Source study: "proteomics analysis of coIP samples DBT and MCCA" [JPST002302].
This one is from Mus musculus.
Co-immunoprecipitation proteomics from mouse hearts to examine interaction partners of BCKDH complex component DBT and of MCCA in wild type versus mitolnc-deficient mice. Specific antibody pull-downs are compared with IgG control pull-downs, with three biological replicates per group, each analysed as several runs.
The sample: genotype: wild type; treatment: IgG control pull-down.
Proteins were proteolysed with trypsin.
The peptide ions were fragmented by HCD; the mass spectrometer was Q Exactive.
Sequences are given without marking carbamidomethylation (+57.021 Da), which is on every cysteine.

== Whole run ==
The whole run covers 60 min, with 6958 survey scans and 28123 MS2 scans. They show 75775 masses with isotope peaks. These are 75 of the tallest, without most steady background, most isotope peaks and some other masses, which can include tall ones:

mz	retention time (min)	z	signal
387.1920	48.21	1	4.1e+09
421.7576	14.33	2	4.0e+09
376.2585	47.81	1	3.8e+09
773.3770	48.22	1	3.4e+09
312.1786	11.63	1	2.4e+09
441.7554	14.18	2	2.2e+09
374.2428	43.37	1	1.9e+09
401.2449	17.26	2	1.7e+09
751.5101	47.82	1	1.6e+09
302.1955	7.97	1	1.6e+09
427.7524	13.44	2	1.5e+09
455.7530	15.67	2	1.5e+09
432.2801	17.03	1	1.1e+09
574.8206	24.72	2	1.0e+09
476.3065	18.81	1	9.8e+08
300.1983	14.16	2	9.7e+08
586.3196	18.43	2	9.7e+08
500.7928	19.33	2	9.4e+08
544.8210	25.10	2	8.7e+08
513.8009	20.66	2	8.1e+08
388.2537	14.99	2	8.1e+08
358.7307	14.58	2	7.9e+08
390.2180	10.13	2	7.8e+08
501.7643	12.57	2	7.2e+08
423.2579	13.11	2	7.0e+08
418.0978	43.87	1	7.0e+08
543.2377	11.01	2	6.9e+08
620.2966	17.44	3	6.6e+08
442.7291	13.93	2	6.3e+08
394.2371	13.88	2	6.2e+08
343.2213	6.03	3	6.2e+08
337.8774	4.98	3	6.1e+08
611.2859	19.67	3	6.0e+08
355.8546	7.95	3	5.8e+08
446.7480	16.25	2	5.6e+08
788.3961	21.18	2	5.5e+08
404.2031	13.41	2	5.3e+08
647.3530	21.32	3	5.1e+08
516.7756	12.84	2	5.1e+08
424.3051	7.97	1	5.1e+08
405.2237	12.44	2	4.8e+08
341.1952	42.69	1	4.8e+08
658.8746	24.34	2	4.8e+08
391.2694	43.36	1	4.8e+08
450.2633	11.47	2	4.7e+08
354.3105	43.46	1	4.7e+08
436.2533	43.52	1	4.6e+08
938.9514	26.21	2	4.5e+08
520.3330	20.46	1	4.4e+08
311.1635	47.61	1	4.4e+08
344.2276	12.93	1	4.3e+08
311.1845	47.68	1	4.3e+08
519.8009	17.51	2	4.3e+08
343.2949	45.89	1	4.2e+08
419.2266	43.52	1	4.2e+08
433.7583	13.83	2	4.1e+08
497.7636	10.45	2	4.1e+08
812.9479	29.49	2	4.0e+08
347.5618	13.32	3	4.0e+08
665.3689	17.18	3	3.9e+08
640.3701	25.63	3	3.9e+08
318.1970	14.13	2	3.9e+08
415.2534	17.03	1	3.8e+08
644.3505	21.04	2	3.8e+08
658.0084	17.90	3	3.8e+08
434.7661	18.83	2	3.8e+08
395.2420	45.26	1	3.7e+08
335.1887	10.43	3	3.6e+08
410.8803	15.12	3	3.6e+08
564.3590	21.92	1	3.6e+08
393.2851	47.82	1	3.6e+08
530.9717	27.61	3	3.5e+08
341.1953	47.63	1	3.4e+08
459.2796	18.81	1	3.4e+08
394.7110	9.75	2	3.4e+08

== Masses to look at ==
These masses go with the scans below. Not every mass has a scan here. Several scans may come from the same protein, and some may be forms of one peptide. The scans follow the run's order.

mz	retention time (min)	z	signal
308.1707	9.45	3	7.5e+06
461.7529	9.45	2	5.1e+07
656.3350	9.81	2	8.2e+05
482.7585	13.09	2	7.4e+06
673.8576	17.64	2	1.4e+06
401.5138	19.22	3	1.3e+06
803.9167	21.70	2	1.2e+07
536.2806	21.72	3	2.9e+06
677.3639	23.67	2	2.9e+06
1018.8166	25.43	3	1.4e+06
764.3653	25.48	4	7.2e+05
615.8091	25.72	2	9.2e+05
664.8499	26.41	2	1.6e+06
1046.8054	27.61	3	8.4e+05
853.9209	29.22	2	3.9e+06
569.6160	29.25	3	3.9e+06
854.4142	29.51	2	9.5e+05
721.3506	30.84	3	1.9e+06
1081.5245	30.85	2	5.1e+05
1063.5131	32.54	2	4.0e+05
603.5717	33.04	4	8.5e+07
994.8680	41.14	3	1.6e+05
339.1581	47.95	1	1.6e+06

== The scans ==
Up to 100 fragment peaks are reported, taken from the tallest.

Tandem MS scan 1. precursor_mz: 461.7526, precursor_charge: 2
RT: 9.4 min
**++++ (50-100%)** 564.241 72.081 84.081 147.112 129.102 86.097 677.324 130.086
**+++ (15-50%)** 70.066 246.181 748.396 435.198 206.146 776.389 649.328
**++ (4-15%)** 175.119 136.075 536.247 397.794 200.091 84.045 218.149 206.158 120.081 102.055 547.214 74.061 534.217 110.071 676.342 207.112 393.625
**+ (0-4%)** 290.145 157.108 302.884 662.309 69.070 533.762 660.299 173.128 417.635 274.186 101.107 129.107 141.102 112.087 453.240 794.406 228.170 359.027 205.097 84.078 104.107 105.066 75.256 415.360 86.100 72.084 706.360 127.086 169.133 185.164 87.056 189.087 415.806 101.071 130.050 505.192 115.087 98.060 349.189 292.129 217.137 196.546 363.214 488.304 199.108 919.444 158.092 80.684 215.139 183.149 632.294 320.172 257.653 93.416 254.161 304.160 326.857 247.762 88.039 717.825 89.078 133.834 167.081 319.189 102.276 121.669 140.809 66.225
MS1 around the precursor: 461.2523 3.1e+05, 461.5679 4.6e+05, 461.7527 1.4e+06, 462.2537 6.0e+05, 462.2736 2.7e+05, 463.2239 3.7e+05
Proposed peptide: RYDEIVK (prob. 95%)
From: Elongation factor 1-alpha 2 (Eef1a2, P62631)
Assigned peaks:
* 72.081 = imm. V
* 84.045 = imm. E-H2O
* 84.081 = imm. K-NH3
* 86.097 = imm. L/I
* 88.039 = imm. D
* 101.107 = imm. K
* 102.055 = imm. E
* 112.087 = imm. R-NH3
* 129.102 = y1-H2O
* 130.086 = y1-NH3
* 136.075 = imm. Y
* 147.112 = y1
* 228.170 = y2-H2O
* 246.181 = y2
* 320.172 = b2
* 435.198 = b3
* 453.240 = parent-NH3++
* 488.304 = y4
* 536.247 = a4
* 547.214 = b4-NH3
* 564.241 = b4
* 649.328 = a5
* 660.299 = b5-NH3
* 677.324 = b5
* 748.396 = a6
* 776.389 = b6

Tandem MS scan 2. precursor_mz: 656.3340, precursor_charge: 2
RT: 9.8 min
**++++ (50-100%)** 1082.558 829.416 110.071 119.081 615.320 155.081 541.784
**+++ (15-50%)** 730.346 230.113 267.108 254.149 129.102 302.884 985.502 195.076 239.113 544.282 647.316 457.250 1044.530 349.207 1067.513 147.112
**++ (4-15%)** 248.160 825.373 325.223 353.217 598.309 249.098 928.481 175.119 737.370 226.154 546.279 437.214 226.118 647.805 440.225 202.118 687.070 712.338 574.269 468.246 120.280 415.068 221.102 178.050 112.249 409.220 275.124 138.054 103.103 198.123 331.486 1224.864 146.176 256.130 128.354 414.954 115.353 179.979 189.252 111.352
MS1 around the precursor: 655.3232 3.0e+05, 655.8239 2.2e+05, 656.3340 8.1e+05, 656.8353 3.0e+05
Proposed peptide: TQPGVVDASPGQR (prob. 99%)
From: Papilin (Papln, Q9EPX2)
Assigned peaks:
* 175.119 = y1
* 202.118 = a2
* 230.113 = b2
* 254.149 = int. PGV
* 256.130 = int. ASP
* 353.217 = int. PGVV
* 440.225 = y4-NH3
* 457.250 = y4
* 468.246 = int. PGVVD
* 541.784 = y11++
* 544.282 = y5
* 615.320 = y6
* 712.338 = y7-H2O
* 730.346 = y7
* 829.416 = y8
* 928.481 = y9
* 985.502 = y10
* 1082.558 = y11

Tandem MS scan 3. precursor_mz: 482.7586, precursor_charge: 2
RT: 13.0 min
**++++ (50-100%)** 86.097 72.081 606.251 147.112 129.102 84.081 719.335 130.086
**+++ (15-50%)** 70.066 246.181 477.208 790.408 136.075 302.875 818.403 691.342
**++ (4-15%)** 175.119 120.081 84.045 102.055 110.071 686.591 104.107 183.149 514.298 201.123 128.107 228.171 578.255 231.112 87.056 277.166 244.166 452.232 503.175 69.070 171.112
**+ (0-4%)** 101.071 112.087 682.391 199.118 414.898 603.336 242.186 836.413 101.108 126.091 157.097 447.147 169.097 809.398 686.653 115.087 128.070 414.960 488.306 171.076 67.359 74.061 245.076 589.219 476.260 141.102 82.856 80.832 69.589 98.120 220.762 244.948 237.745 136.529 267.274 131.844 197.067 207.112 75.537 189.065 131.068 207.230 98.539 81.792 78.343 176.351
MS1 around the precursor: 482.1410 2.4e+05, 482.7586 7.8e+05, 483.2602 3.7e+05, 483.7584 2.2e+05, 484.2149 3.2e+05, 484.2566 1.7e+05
Relative to scan 1, this peptide measures about 42.01 Da heavier. Recurring here: that scan's y1, y2 and y4. Moved by the same mass: that scan's b3 to 477.208, b4 to 606.251, b5 to 719.335, b6 to 818.403.
Proposed peptide: (ac)-RYDEIVK (prob. 80%) / something else (prob. 20%)
From: Elongation factor 1-alpha 2 (Eef1a2, P62631), if the peptide is right
Assigned peaks:
* 72.081 = imm. V
* 84.045 = imm. E-H2O
* 84.081 = imm. K-NH3
* 86.097 = imm. L/I
* 101.108 = imm. K
* 102.055 = imm. E
* 112.087 = imm. R-NH3
* 129.102 = y1-H2O
* 130.086 = y1-NH3
* 136.075 = imm. Y
* 147.112 = y1
* 199.118 = b1
* 228.171 = y2-H2O
* 245.076 = int. DE
* 246.181 = y2
* 477.208 = b3
* 488.306 = y4
* 578.255 = a4
* 589.219 = b4-NH3
* 603.336 = y5
* 606.251 = b4
* 691.342 = a5
* 719.335 = b5
* 790.408 = a6
* 818.403 = b6

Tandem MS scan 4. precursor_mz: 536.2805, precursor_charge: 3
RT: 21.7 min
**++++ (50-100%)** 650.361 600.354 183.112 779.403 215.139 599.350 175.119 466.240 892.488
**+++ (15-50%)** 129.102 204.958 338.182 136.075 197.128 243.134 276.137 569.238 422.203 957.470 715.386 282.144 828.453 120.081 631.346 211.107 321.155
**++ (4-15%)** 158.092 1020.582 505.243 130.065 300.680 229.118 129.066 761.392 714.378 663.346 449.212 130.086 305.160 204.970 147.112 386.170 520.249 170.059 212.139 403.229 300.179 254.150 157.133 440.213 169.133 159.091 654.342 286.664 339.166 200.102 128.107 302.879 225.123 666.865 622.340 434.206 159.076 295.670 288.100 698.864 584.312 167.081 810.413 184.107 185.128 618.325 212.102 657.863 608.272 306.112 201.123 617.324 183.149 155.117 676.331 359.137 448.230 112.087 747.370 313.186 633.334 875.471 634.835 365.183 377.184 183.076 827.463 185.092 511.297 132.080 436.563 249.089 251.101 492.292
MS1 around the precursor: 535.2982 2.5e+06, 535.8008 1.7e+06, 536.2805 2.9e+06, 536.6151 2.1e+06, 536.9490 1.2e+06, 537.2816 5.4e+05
Proposed peptide: (pyro)-QVAGTM(ox)KLELAQYR (prob. 99%)
From: ATP synthase F(1) complex subunit alpha, mitochondrial (Atp5f1a, Q03265)
Assigned peaks:
* 112.087 = imm. R-NH3
* 129.066 = int. AG
* 136.075 = imm. Y
* 157.133 = int. LA-CO
* 158.092 = y1-NH3
* 159.076 = int. GT
* 175.119 = y1
* 183.112 = a2
* 185.128 = int. LA
* 200.102 = int. AQ
* 211.107 = b2
* 215.139 = int. LE-CO
* 225.123 = int. LE-H2O
* 243.134 = int. LE
* 249.089 = int. TM(ox)
* 254.150 = a3
* 276.137 = int. M(ox)K
* 282.144 = b3
* 288.100 = int. GTM(ox)-H2O
* 306.112 = int. GTM(ox)
* 313.186 = int. LAQ
* 321.155 = b4-H2O
* 338.182 = y2
* 339.166 = b4
* 377.184 = int. TM(ox)K
* 422.203 = b5-H2O
* 434.206 = int. GTM(ox)K
* 440.213 = b5
* 448.230 = y3-H2O
* 449.212 = y3-NH3
* 466.240 = y3
* 520.249 = y4-NH3
* 569.238 = b6-H2O
* 584.312 = y9++
* 631.346 = y11-CH4SO++
* 633.334 = y5-NH3
* 634.835 = y10++
* 650.361 = y5
* 654.342 = y11-H2O++
* 663.346 = y11++
* 666.865 = y12-CH4SO++
* 698.864 = y12++
* 761.392 = y6-H2O
* 779.403 = y6
* 810.413 = b8-H2O
* 892.488 = y7
* 957.470 = b9
* 1020.582 = y8

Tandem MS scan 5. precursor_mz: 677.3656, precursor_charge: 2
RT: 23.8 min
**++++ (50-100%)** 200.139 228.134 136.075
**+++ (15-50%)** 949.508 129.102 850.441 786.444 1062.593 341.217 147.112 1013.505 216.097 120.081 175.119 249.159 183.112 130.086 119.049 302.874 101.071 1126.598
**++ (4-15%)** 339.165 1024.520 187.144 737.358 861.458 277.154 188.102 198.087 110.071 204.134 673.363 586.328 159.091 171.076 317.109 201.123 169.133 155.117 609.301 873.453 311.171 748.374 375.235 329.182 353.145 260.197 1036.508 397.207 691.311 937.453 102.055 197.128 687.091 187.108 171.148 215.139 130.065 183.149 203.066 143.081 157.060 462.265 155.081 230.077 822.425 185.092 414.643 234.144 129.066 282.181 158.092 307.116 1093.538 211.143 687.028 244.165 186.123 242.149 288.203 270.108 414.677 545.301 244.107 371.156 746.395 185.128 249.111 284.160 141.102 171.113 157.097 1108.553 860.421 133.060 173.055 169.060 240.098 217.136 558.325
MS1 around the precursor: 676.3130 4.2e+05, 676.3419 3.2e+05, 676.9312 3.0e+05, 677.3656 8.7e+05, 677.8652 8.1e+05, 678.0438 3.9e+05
Proposed peptide: NILYLQM(ox)SSLR (prob. 99%)
From: Ig heavy chain V region 914 (P18527)
Assigned peaks:
* 101.071 = imm. Q
* 136.075 = imm. Y
* 158.092 = y1-NH3
* 175.119 = y1
* 200.139 = a2
* 228.134 = b2
* 288.203 = y2
* 341.217 = b3
* 375.235 = y3
* 462.265 = y4
* 545.301 = y5-CH4SO
* 609.301 = y5
* 673.363 = y6-CH4SO
* 737.358 = y6
* 786.444 = y7-CH4SO
* 850.441 = y7
* 949.508 = y8-CH4SO
* 1013.505 = y8
* 1062.593 = y9-CH4SO
* 1126.598 = y9

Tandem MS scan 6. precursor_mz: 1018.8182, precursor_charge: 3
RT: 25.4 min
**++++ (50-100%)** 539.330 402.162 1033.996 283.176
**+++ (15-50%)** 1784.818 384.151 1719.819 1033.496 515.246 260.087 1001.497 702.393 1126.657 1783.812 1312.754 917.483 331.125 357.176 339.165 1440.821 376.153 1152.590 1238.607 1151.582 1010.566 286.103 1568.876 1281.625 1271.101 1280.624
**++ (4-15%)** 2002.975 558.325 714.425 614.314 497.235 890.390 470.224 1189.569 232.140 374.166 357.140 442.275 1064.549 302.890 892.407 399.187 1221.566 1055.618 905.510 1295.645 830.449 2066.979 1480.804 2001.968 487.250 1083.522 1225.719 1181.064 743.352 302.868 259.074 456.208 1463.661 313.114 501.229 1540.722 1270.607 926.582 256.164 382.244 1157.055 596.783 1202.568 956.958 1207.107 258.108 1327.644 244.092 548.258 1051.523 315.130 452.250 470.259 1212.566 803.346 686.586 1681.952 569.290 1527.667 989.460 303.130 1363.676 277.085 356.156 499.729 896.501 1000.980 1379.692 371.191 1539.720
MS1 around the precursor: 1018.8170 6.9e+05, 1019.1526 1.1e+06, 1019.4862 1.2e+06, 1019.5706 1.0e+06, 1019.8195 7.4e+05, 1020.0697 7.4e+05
Proposed peptide: SGDAAIVEM(ox)VPGKPM(ox)CVESFSQYPPLGR (prob. 99%)
From: Elongation factor 1-alpha 2 (Eef1a2, P62631)
Assigned peaks:
* 232.140 = y2
* 244.092 = int. GDA
* 256.164 = int. AAI
* 258.108 = int. DAA
* 260.087 = b3
* 283.176 = int. PGK
* 303.130 = a4
* 313.114 = b4-H2O
* 315.130 = int. GDAA
* 331.125 = b4
* 371.191 = int. DAAI
* 374.166 = a5
* 376.153 = int. VEM(ox)
* 382.244 = int. VPGK
* 384.151 = b5-H2O
* 402.162 = b5
* 442.275 = y4
* 487.250 = a6
* 497.235 = b6-H2O
* 515.246 = b6
* 539.330 = y5
* 614.314 = b7
* 702.393 = y6
* 743.352 = b8
* 830.449 = y7
* 890.390 = b9
* 892.407 = y15++
* 917.483 = y8
* 989.460 = b10
* 1001.497 = y18-CH4SO++
* 1033.496 = y18++
* 1033.996 = y18++ 13C
* 1064.549 = y9
* 1151.582 = y10
* 1152.590 = y10 13C
* 1238.607 = y22-CH4SO++
* 1270.607 = y22++
* 1271.101 = y22++ 13C
* 1280.624 = y11
* 1281.625 = y11 13C
* 1379.692 = y12
* 1539.720 = y13
* 1540.722 = y13 13C
* 1719.819 = y15-CH4SO
* 1783.812 = y15
* 1784.818 = y15 13C

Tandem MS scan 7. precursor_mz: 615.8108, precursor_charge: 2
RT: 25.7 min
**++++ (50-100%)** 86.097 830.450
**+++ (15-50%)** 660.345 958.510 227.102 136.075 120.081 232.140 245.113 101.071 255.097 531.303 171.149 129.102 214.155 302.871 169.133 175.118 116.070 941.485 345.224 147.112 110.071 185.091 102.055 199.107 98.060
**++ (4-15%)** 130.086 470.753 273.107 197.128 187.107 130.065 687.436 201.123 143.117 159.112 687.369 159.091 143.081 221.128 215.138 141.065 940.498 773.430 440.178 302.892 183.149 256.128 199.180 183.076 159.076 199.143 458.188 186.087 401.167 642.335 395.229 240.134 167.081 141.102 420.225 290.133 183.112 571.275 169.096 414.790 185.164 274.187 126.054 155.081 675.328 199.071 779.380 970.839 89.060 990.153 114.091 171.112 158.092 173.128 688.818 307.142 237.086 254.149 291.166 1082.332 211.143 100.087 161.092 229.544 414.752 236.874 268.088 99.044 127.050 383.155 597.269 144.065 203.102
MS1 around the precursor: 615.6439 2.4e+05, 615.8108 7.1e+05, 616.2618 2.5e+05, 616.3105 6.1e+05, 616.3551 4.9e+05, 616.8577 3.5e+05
Proposed peptide: (ac)-TEQGLEWIGR (prob. 70%) / something else (prob. 30%)
From: Immunoglobulin heavy variable 14-2 (Ighv14-2, A0A075B5R7), if the peptide is right
Assigned peaks:
* 86.097 = imm. L/I
* 101.071 = imm. Q
* 102.055 = imm. E
* 116.070 = a1
* 143.117 = int. GL-CO
* 144.065 = b1
* 158.092 = y1-NH3
* 159.091 = imm. W
* 171.112 = int. GL
* 175.118 = y1
* 186.087 = int. QG
* 232.140 = y2
* 245.113 = a2
* 255.097 = b2-H2O
* 273.107 = b2
* 345.224 = y3
* 383.155 = b3-H2O
* 401.167 = b3
* 440.178 = b4-H2O
* 458.188 = b4
* 470.753 = y8-H2O++
* 531.303 = y4
* 571.275 = b5
* 642.335 = y5-H2O
* 660.345 = y5
* 773.430 = y6
* 830.450 = y7
* 940.498 = y8-H2O
* 941.485 = y8-NH3
* 958.510 = y8

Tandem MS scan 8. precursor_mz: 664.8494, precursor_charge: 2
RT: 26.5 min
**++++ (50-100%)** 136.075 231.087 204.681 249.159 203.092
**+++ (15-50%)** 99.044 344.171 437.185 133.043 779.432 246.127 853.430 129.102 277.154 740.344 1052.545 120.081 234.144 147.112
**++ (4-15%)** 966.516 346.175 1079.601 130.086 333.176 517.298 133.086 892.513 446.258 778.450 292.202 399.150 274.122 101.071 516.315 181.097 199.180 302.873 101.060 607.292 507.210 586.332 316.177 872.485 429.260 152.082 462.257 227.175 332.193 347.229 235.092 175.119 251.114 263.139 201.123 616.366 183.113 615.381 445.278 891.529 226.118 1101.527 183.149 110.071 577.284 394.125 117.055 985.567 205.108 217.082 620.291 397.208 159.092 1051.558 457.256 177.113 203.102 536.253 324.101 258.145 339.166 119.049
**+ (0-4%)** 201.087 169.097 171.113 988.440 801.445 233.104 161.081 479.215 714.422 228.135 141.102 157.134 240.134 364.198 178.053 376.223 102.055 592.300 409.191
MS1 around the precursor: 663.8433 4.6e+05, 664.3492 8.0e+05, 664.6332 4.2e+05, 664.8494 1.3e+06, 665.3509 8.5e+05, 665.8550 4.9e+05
Proposed peptide: LYCIYVAIGQ(deam)K (prob. 95%)
From: ATP synthase F(1) complex subunit alpha, mitochondrial (Atp5f1a, Q03265)
Assigned peaks:
* 129.102 = y1-H2O
* 130.086 = y1-NH3
* 133.043 = imm. C(cam)
* 136.075 = imm. Y
* 147.112 = y1
* 249.159 = a2
* 258.145 = y2-H2O
* 277.154 = b2
* 333.176 = y3
* 376.223 = int. IYV
* 409.191 = a3
* 437.185 = b3
* 446.258 = y4
* 517.298 = y5
* 536.253 = int. CIYV
* 616.366 = y6
* 779.432 = y7
* 892.513 = y8
* 1052.545 = y9

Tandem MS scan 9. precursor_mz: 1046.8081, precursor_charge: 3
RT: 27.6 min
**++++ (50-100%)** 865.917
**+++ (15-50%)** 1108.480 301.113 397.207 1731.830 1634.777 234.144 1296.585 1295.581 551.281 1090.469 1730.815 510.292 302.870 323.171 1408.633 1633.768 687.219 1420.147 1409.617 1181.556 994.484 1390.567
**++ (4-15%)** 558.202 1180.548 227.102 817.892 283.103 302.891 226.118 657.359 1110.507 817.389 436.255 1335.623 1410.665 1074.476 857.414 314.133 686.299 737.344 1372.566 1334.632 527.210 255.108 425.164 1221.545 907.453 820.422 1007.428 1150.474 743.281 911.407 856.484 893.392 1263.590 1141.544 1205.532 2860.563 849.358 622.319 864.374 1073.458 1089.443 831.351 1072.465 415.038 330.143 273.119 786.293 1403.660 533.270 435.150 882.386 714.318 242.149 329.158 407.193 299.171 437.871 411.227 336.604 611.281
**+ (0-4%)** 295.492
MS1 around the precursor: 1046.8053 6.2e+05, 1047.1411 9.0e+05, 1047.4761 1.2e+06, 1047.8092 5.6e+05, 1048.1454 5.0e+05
Proposed peptide: QGSGSGHSPSRGRHGSGLGHSSSHGQHGSGSGR via the M+2 peak (prob. 40%) / QGSGSGHSPSRGRHGSGLGHSSSHGQ(deam)HGSGSGR via the M+1 peak (prob. 10%) / Q(deam)GSGSGHSPSRGRHGSGLGHSSSHGQHGSGSGR via the M+1 peak (prob. 10%) / something else (prob. 40%)
From: Hornerin (HRNR, Q86YZ3, Homo sapiens), a common contaminant, if the peptide is right
Assigned peaks for the first candidate:
* 255.108 = b3-H2O
* 273.119 = b3
* 329.158 = y7++
* 330.143 = b4
* 864.374 = b10-H2O
* 882.386 = b10
* 1263.590 = y26++
* 1409.617 = b30++

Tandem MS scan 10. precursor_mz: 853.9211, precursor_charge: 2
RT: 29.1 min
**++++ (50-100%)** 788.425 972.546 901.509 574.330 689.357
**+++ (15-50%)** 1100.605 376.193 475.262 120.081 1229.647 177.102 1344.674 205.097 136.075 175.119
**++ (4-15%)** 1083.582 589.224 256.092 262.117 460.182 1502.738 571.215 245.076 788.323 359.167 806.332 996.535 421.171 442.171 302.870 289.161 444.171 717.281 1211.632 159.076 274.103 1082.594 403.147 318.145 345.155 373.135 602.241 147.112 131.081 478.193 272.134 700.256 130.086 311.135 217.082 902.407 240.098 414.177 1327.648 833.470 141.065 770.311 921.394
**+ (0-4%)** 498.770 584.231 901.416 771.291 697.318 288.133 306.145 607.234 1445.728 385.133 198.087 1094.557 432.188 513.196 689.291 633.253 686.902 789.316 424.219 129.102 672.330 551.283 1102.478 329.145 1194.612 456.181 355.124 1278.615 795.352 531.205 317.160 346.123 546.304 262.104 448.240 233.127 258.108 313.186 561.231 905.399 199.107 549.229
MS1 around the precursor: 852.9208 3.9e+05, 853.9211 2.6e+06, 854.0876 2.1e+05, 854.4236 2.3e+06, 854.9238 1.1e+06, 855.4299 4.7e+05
Proposed peptide: GFGTDEQAIVDVVSNR (prob. 99%)
From: Annexin A7 (Anxa7, Q07076)
Assigned peaks:
* 120.081 = imm. F
* 131.081 = int. GT-CO
* 141.065 = int. GT-H2O
* 159.076 = int. GT
* 175.119 = y1
* 177.102 = a2
* 205.097 = b2
* 217.082 = int. TD
* 240.098 = int. EQ-H2O
* 245.076 = int. DE
* 256.092 = int. GTD-H2O
* 258.108 = int. EQ
* 262.117 = b3
* 272.134 = y2-NH3
* 274.103 = int. GTD
* 288.133 = int. FGT-H2O
* 289.161 = y2
* 306.145 = int. FGT
* 311.135 = int. EQA-H2O
* 313.186 = int. QAI
* 329.145 = int. EQA
* 345.155 = b4-H2O
* 346.123 = int. TDE
* 355.124 = int. DEQ-H2O
* 359.167 = y3-NH3
* 373.135 = int. DEQ
* 376.193 = y3
* 403.147 = int. GTDE
* 421.171 = int. FGTD
* 444.171 = int. DEQA
* 460.182 = b5-H2O
* 475.262 = y4
* 478.193 = b5
* 574.330 = y5
* 589.224 = b6-H2O
* 607.234 = b6
* 672.330 = y6-NH3
* 689.357 = y6
* 717.281 = b7-H2O
* 788.323 = b8-H2O
* 788.425 = y7
* 806.332 = b8
* 901.509 = y8
* 972.546 = y9
* 1082.594 = y10-H2O
* 1083.582 = y10-NH3
* 1100.605 = y10
* 1211.632 = y11-H2O
* 1229.647 = y11
* 1327.648 = y12-NH3
* 1344.674 = y12
* 1445.728 = y13
* 1502.738 = y14

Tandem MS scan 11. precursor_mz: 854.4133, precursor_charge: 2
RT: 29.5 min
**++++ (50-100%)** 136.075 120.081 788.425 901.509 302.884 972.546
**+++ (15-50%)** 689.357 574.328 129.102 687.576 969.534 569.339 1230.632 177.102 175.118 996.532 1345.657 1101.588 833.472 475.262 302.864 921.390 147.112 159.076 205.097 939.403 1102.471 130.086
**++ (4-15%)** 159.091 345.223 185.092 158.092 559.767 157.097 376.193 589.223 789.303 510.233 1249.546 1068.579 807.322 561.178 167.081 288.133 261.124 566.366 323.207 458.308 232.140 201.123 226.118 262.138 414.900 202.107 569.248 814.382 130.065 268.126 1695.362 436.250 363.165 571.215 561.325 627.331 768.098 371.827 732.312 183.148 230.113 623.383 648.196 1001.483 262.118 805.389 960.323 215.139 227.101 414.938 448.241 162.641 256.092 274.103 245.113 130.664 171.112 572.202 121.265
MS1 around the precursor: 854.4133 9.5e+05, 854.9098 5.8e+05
Relative to scan 10, this peptide measures about 0.98 Da heavier. The peaks in common include that scan's y1, y3, y4, y5, y6, y7, y8 and y9. Shifted by that mass: scan 10's b8 to 807.322, y10 to 1101.588, y11 to 1230.632, y12 to 1345.657.
Proposed peptide: GFGTDEQ(deam)AIVDVVSNR (prob. 99%)
From: Annexin A7 (Anxa7, Q07076)
Assigned peaks:
* 120.081 = imm. F
* 158.092 = y1-NH3
* 175.118 = y1
* 177.102 = a2
* 205.097 = b2
* 256.092 = int. GTD-H2O
* 262.118 = b3
* 274.103 = int. GTD
* 363.165 = b4
* 376.193 = y3
* 475.262 = y4
* 574.328 = y5
* 589.223 = b6-H2O
* 689.357 = y6
* 788.425 = y7
* 789.303 = b8-H2O
* 807.322 = b8
* 901.509 = y8
* 972.546 = y9
* 1101.588 = y10
* 1230.632 = y11
* 1345.657 = y12

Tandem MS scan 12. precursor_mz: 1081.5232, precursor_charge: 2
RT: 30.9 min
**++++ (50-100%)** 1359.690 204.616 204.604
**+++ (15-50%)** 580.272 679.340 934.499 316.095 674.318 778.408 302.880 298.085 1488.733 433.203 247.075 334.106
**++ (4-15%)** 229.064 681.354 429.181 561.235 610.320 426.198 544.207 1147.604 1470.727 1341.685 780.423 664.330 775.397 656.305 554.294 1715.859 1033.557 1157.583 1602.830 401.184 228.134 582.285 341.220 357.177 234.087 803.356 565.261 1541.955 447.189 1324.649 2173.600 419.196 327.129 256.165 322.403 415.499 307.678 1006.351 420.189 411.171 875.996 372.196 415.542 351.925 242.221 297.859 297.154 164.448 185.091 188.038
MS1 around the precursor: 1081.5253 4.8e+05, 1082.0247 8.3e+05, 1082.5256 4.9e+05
Proposed peptide: (ac)-GM(ox)SLNLEPDNVGVVVFGNDK (prob. 85%) / something else (prob. 15%)
From: ATP synthase F(1) complex subunit alpha, mitochondrial (Atp5f1a, Q03265)
Assigned peaks:
* 228.134 = int. LN
* 229.064 = b2-H2O
* 247.075 = b2
* 256.165 = int. VGV
* 316.095 = b3-H2O
* 327.129 = int. PDN
* 334.106 = b3
* 341.220 = int. LNL
* 357.177 = int. NLE
* 419.196 = a4
* 426.198 = int. PDNV
* 429.181 = b4-H2O
* 433.203 = y4
* 447.189 = b4
* 544.207 = b5-NH3
* 561.235 = b5
* 580.272 = y5
* 582.285 = int. PDNVGV
* 610.320 = b6-CH4SO
* 656.305 = b6-H2O
* 674.318 = b6
* 679.340 = y6
* 778.408 = y7
* 803.356 = b7
* 934.499 = y9
* 1147.604 = y11
* 1341.685 = y13-H2O
* 1359.690 = y13
* 1470.727 = y14-H2O
* 1488.733 = y14
* 1715.859 = y16

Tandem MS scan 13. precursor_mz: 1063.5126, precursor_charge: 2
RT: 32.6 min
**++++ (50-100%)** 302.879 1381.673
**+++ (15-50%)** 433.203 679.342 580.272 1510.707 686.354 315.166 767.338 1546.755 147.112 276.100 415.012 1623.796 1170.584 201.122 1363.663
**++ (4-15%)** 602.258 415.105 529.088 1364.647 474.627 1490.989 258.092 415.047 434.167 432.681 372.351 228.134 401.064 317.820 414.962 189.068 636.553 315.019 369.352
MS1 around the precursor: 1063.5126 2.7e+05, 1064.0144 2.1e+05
Proposed peptide: GMSLNLEPDNVGVVVFGNDK plus a sodium ion in place of a proton (+21.982 Da), site not determined (prob. 40%) / something else (prob. 60%)
From: ATP synthase F(1) complex subunit alpha, mitochondrial (Atp5f1a, Q03265), if the peptide is right
Assigned peaks:
* 147.112 = y1
* 189.068 = b2
* 201.122 = int. SL
* 228.134 = int. LN
* 258.092 = b3-H2O
* 276.100 = b3
* 315.166 = int. SLN
* 433.203 = y4
* 434.167 = int. FGND
* 580.272 = y5
* 679.342 = y6
* 1363.663 = y13-H2O
* 1364.647 = y13-NH3
* 1381.673 = y13
* 1510.707 = y14
* 1546.755 = b15
* 1623.796 = y15

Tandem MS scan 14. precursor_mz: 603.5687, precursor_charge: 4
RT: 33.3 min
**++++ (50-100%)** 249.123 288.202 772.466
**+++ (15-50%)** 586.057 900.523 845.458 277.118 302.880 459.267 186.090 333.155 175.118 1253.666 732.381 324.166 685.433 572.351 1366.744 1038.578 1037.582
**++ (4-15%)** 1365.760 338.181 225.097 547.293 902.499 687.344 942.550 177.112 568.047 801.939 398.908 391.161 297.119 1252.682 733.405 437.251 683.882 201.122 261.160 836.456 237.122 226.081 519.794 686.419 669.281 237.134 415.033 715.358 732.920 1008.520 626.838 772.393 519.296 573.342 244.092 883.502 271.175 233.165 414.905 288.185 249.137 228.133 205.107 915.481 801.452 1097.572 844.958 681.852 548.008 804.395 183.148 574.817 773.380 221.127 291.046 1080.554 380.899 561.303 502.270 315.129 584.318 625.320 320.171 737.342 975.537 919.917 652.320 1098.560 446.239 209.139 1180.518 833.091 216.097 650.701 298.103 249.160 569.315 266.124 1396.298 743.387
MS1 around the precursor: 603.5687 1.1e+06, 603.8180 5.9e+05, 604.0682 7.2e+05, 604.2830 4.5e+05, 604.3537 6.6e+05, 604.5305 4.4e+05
Proposed peptide: FENAFLSHVISQHQSLLGNIR via the M+1 peak (prob. 50%) / FENAFLSHVISQ(deam)HQSLLGNIR (prob. 30%) / something else (prob. 20%)
From: ATP synthase F(1) complex subunit alpha, mitochondrial (Atp5f1a, Q03265), if the peptide is right
Assigned peaks for the first candidate:
* 175.118 = y1
* 201.122 = int. LS
* 209.139 = int. HV-CO
* 216.097 = int. SQ
* 225.097 = int. SH
* 226.081 = int. EN-H2O
* 228.133 = int. NI
* 233.165 = int. FL-CO
* 237.134 = int. HV
* 244.092 = int. EN
* 249.123 = a2
* 261.160 = int. FL
* 266.124 = int. QH
* 271.175 = y2-NH3
* 277.118 = b2
* 288.202 = y2
* 297.119 = int. ENA-H2O
* 315.129 = int. ENA
* 320.171 = int. LSH-H2O
* 324.166 = int. SHV
* 333.155 = int. NAF
* 338.181 = int. LSH
* 391.161 = b3
* 437.251 = int. LSHV
* 446.239 = int. NAFL
* 459.267 = y4
* 519.296 = y9++
* 519.794 = y9++ 13C
* 572.351 = y5
* 574.817 = y10-NH3++
* 626.838 = y11++
* 685.433 = y6
* 687.344 = b12++
* 732.920 = y13++
* 772.466 = y7
* 801.452 = y14++
* 836.456 = y15-NH3++
* 844.958 = y15++
* 845.458 = y15++ 13C
* 883.502 = y8-NH3
* 900.523 = y8
* 1037.582 = y9
* 1038.578 = y9 13C
* 1252.682 = y11
* 1365.760 = y12

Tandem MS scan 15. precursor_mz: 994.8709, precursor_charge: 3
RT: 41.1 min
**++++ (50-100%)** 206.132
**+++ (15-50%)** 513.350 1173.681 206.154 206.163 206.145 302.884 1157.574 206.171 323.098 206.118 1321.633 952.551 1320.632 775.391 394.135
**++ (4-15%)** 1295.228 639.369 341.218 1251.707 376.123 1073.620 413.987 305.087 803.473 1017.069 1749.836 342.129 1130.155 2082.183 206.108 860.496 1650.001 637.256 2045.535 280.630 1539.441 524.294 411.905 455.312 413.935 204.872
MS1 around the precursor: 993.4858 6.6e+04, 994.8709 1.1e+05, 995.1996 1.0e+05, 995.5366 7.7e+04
Proposed peptide: EGNASGVSLLEALDTILPPTRPTDKPLR + a sodium ion in place of a proton (+21.982 Da) (site open) (prob. 40%) / something else (prob. 60%)
From: Elongation factor 1-alpha 2 (Eef1a2, P62631), if the peptide is right
Assigned peaks:
* 305.087 = b3-H2O
* 323.098 = b3
* 376.123 = b4-H2O
* 394.135 = b4
* 513.350 = y4
* 637.256 = b7
* 639.369 = y11++
* 860.496 = y15++
* 952.551 = y17++
* 1017.069 = y18++
* 1073.620 = y19++
* 1130.155 = y20++
* 1173.681 = y21++
* 1251.707 = y23++
* 1295.228 = y24++

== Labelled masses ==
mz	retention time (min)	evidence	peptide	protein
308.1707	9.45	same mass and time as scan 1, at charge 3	RYDEIVK	Eef1a2
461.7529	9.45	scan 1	RYDEIVK	Eef1a2
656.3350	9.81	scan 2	TQPGVVDASPGQR	Papln
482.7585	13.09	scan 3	(ac)-RYDEIVK (uncertain)	Eef1a2, if the peptide is right
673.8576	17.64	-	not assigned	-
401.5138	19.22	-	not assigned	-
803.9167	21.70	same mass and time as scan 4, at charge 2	(pyro)-QVAGTM(ox)KLELAQYR	Atp5f1a
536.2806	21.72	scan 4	(pyro)-QVAGTM(ox)KLELAQYR	Atp5f1a
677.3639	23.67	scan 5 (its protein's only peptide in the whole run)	NILYLQM(ox)SSLR	Ig heavy chain V region 914 (P18527) (rests on one peptide)
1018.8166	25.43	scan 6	SGDAAIVEM(ox)VPGKPM(ox)CVESFSQYPPLGR	Eef1a2
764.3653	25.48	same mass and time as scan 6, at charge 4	SGDAAIVEM(ox)VPGKPM(ox)CVESFSQYPPLGR	Eef1a2
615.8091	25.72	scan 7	(ac)-TEQGLEWIGR (uncertain)	Ighv14-2, if the peptide is right
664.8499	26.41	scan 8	LYCIYVAIGQ(deam)K	Atp5f1a
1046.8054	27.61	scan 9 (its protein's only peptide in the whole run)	QGSGSGHSPSRGRHGSGLGHSSSHGQHGSGSGR via the M+2 peak (only a guess)	HRNR of Homo sapiens, a contaminant, if the peptide is right (rests on one peptide)
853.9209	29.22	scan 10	GFGTDEQAIVDVVSNR	Anxa7
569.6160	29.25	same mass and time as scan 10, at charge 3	GFGTDEQAIVDVVSNR	Anxa7
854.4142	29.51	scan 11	GFGTDEQ(deam)AIVDVVSNR	Anxa7
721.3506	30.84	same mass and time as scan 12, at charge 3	(ac)-GM(ox)SLNLEPDNVGVVVFGNDK	Atp5f1a
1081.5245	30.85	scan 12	(ac)-GM(ox)SLNLEPDNVGVVVFGNDK	Atp5f1a
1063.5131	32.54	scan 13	GMSLNLEPDNVGVVVFGNDK + a sodium ion in place of a proton (+21.982 Da) (site open) (only a guess)	Atp5f1a, if the peptide is right
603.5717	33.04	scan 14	FENAFLSHVISQHQSLLGNIR via the M+1 peak (only a guess)	Atp5f1a, if the peptide is right
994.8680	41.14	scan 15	EGNASGVSLLEALDTILPPTRPTDKPLR with a sodium ion in place of a proton (+21.982 Da) (unlocalised) (only a guess)	Eef1a2, if the peptide is right
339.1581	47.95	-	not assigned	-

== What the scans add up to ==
- Scans 1 and 6: 2 peptides of Elongation factor 1-alpha 2 (Eef1a2, P62631). These scans cover residues 166-172 and 396-423 of its 463 residues. Scans 3 and 15 may belong here too.
- Scans 4, 8 and 12: 3 peptides of ATP synthase F(1) complex subunit alpha, mitochondrial (Atp5f1a, Q03265). These scans cover residues 104-123, 242-252 and 428-441 of its 553 residues. Scans 13 and 14 may belong here too.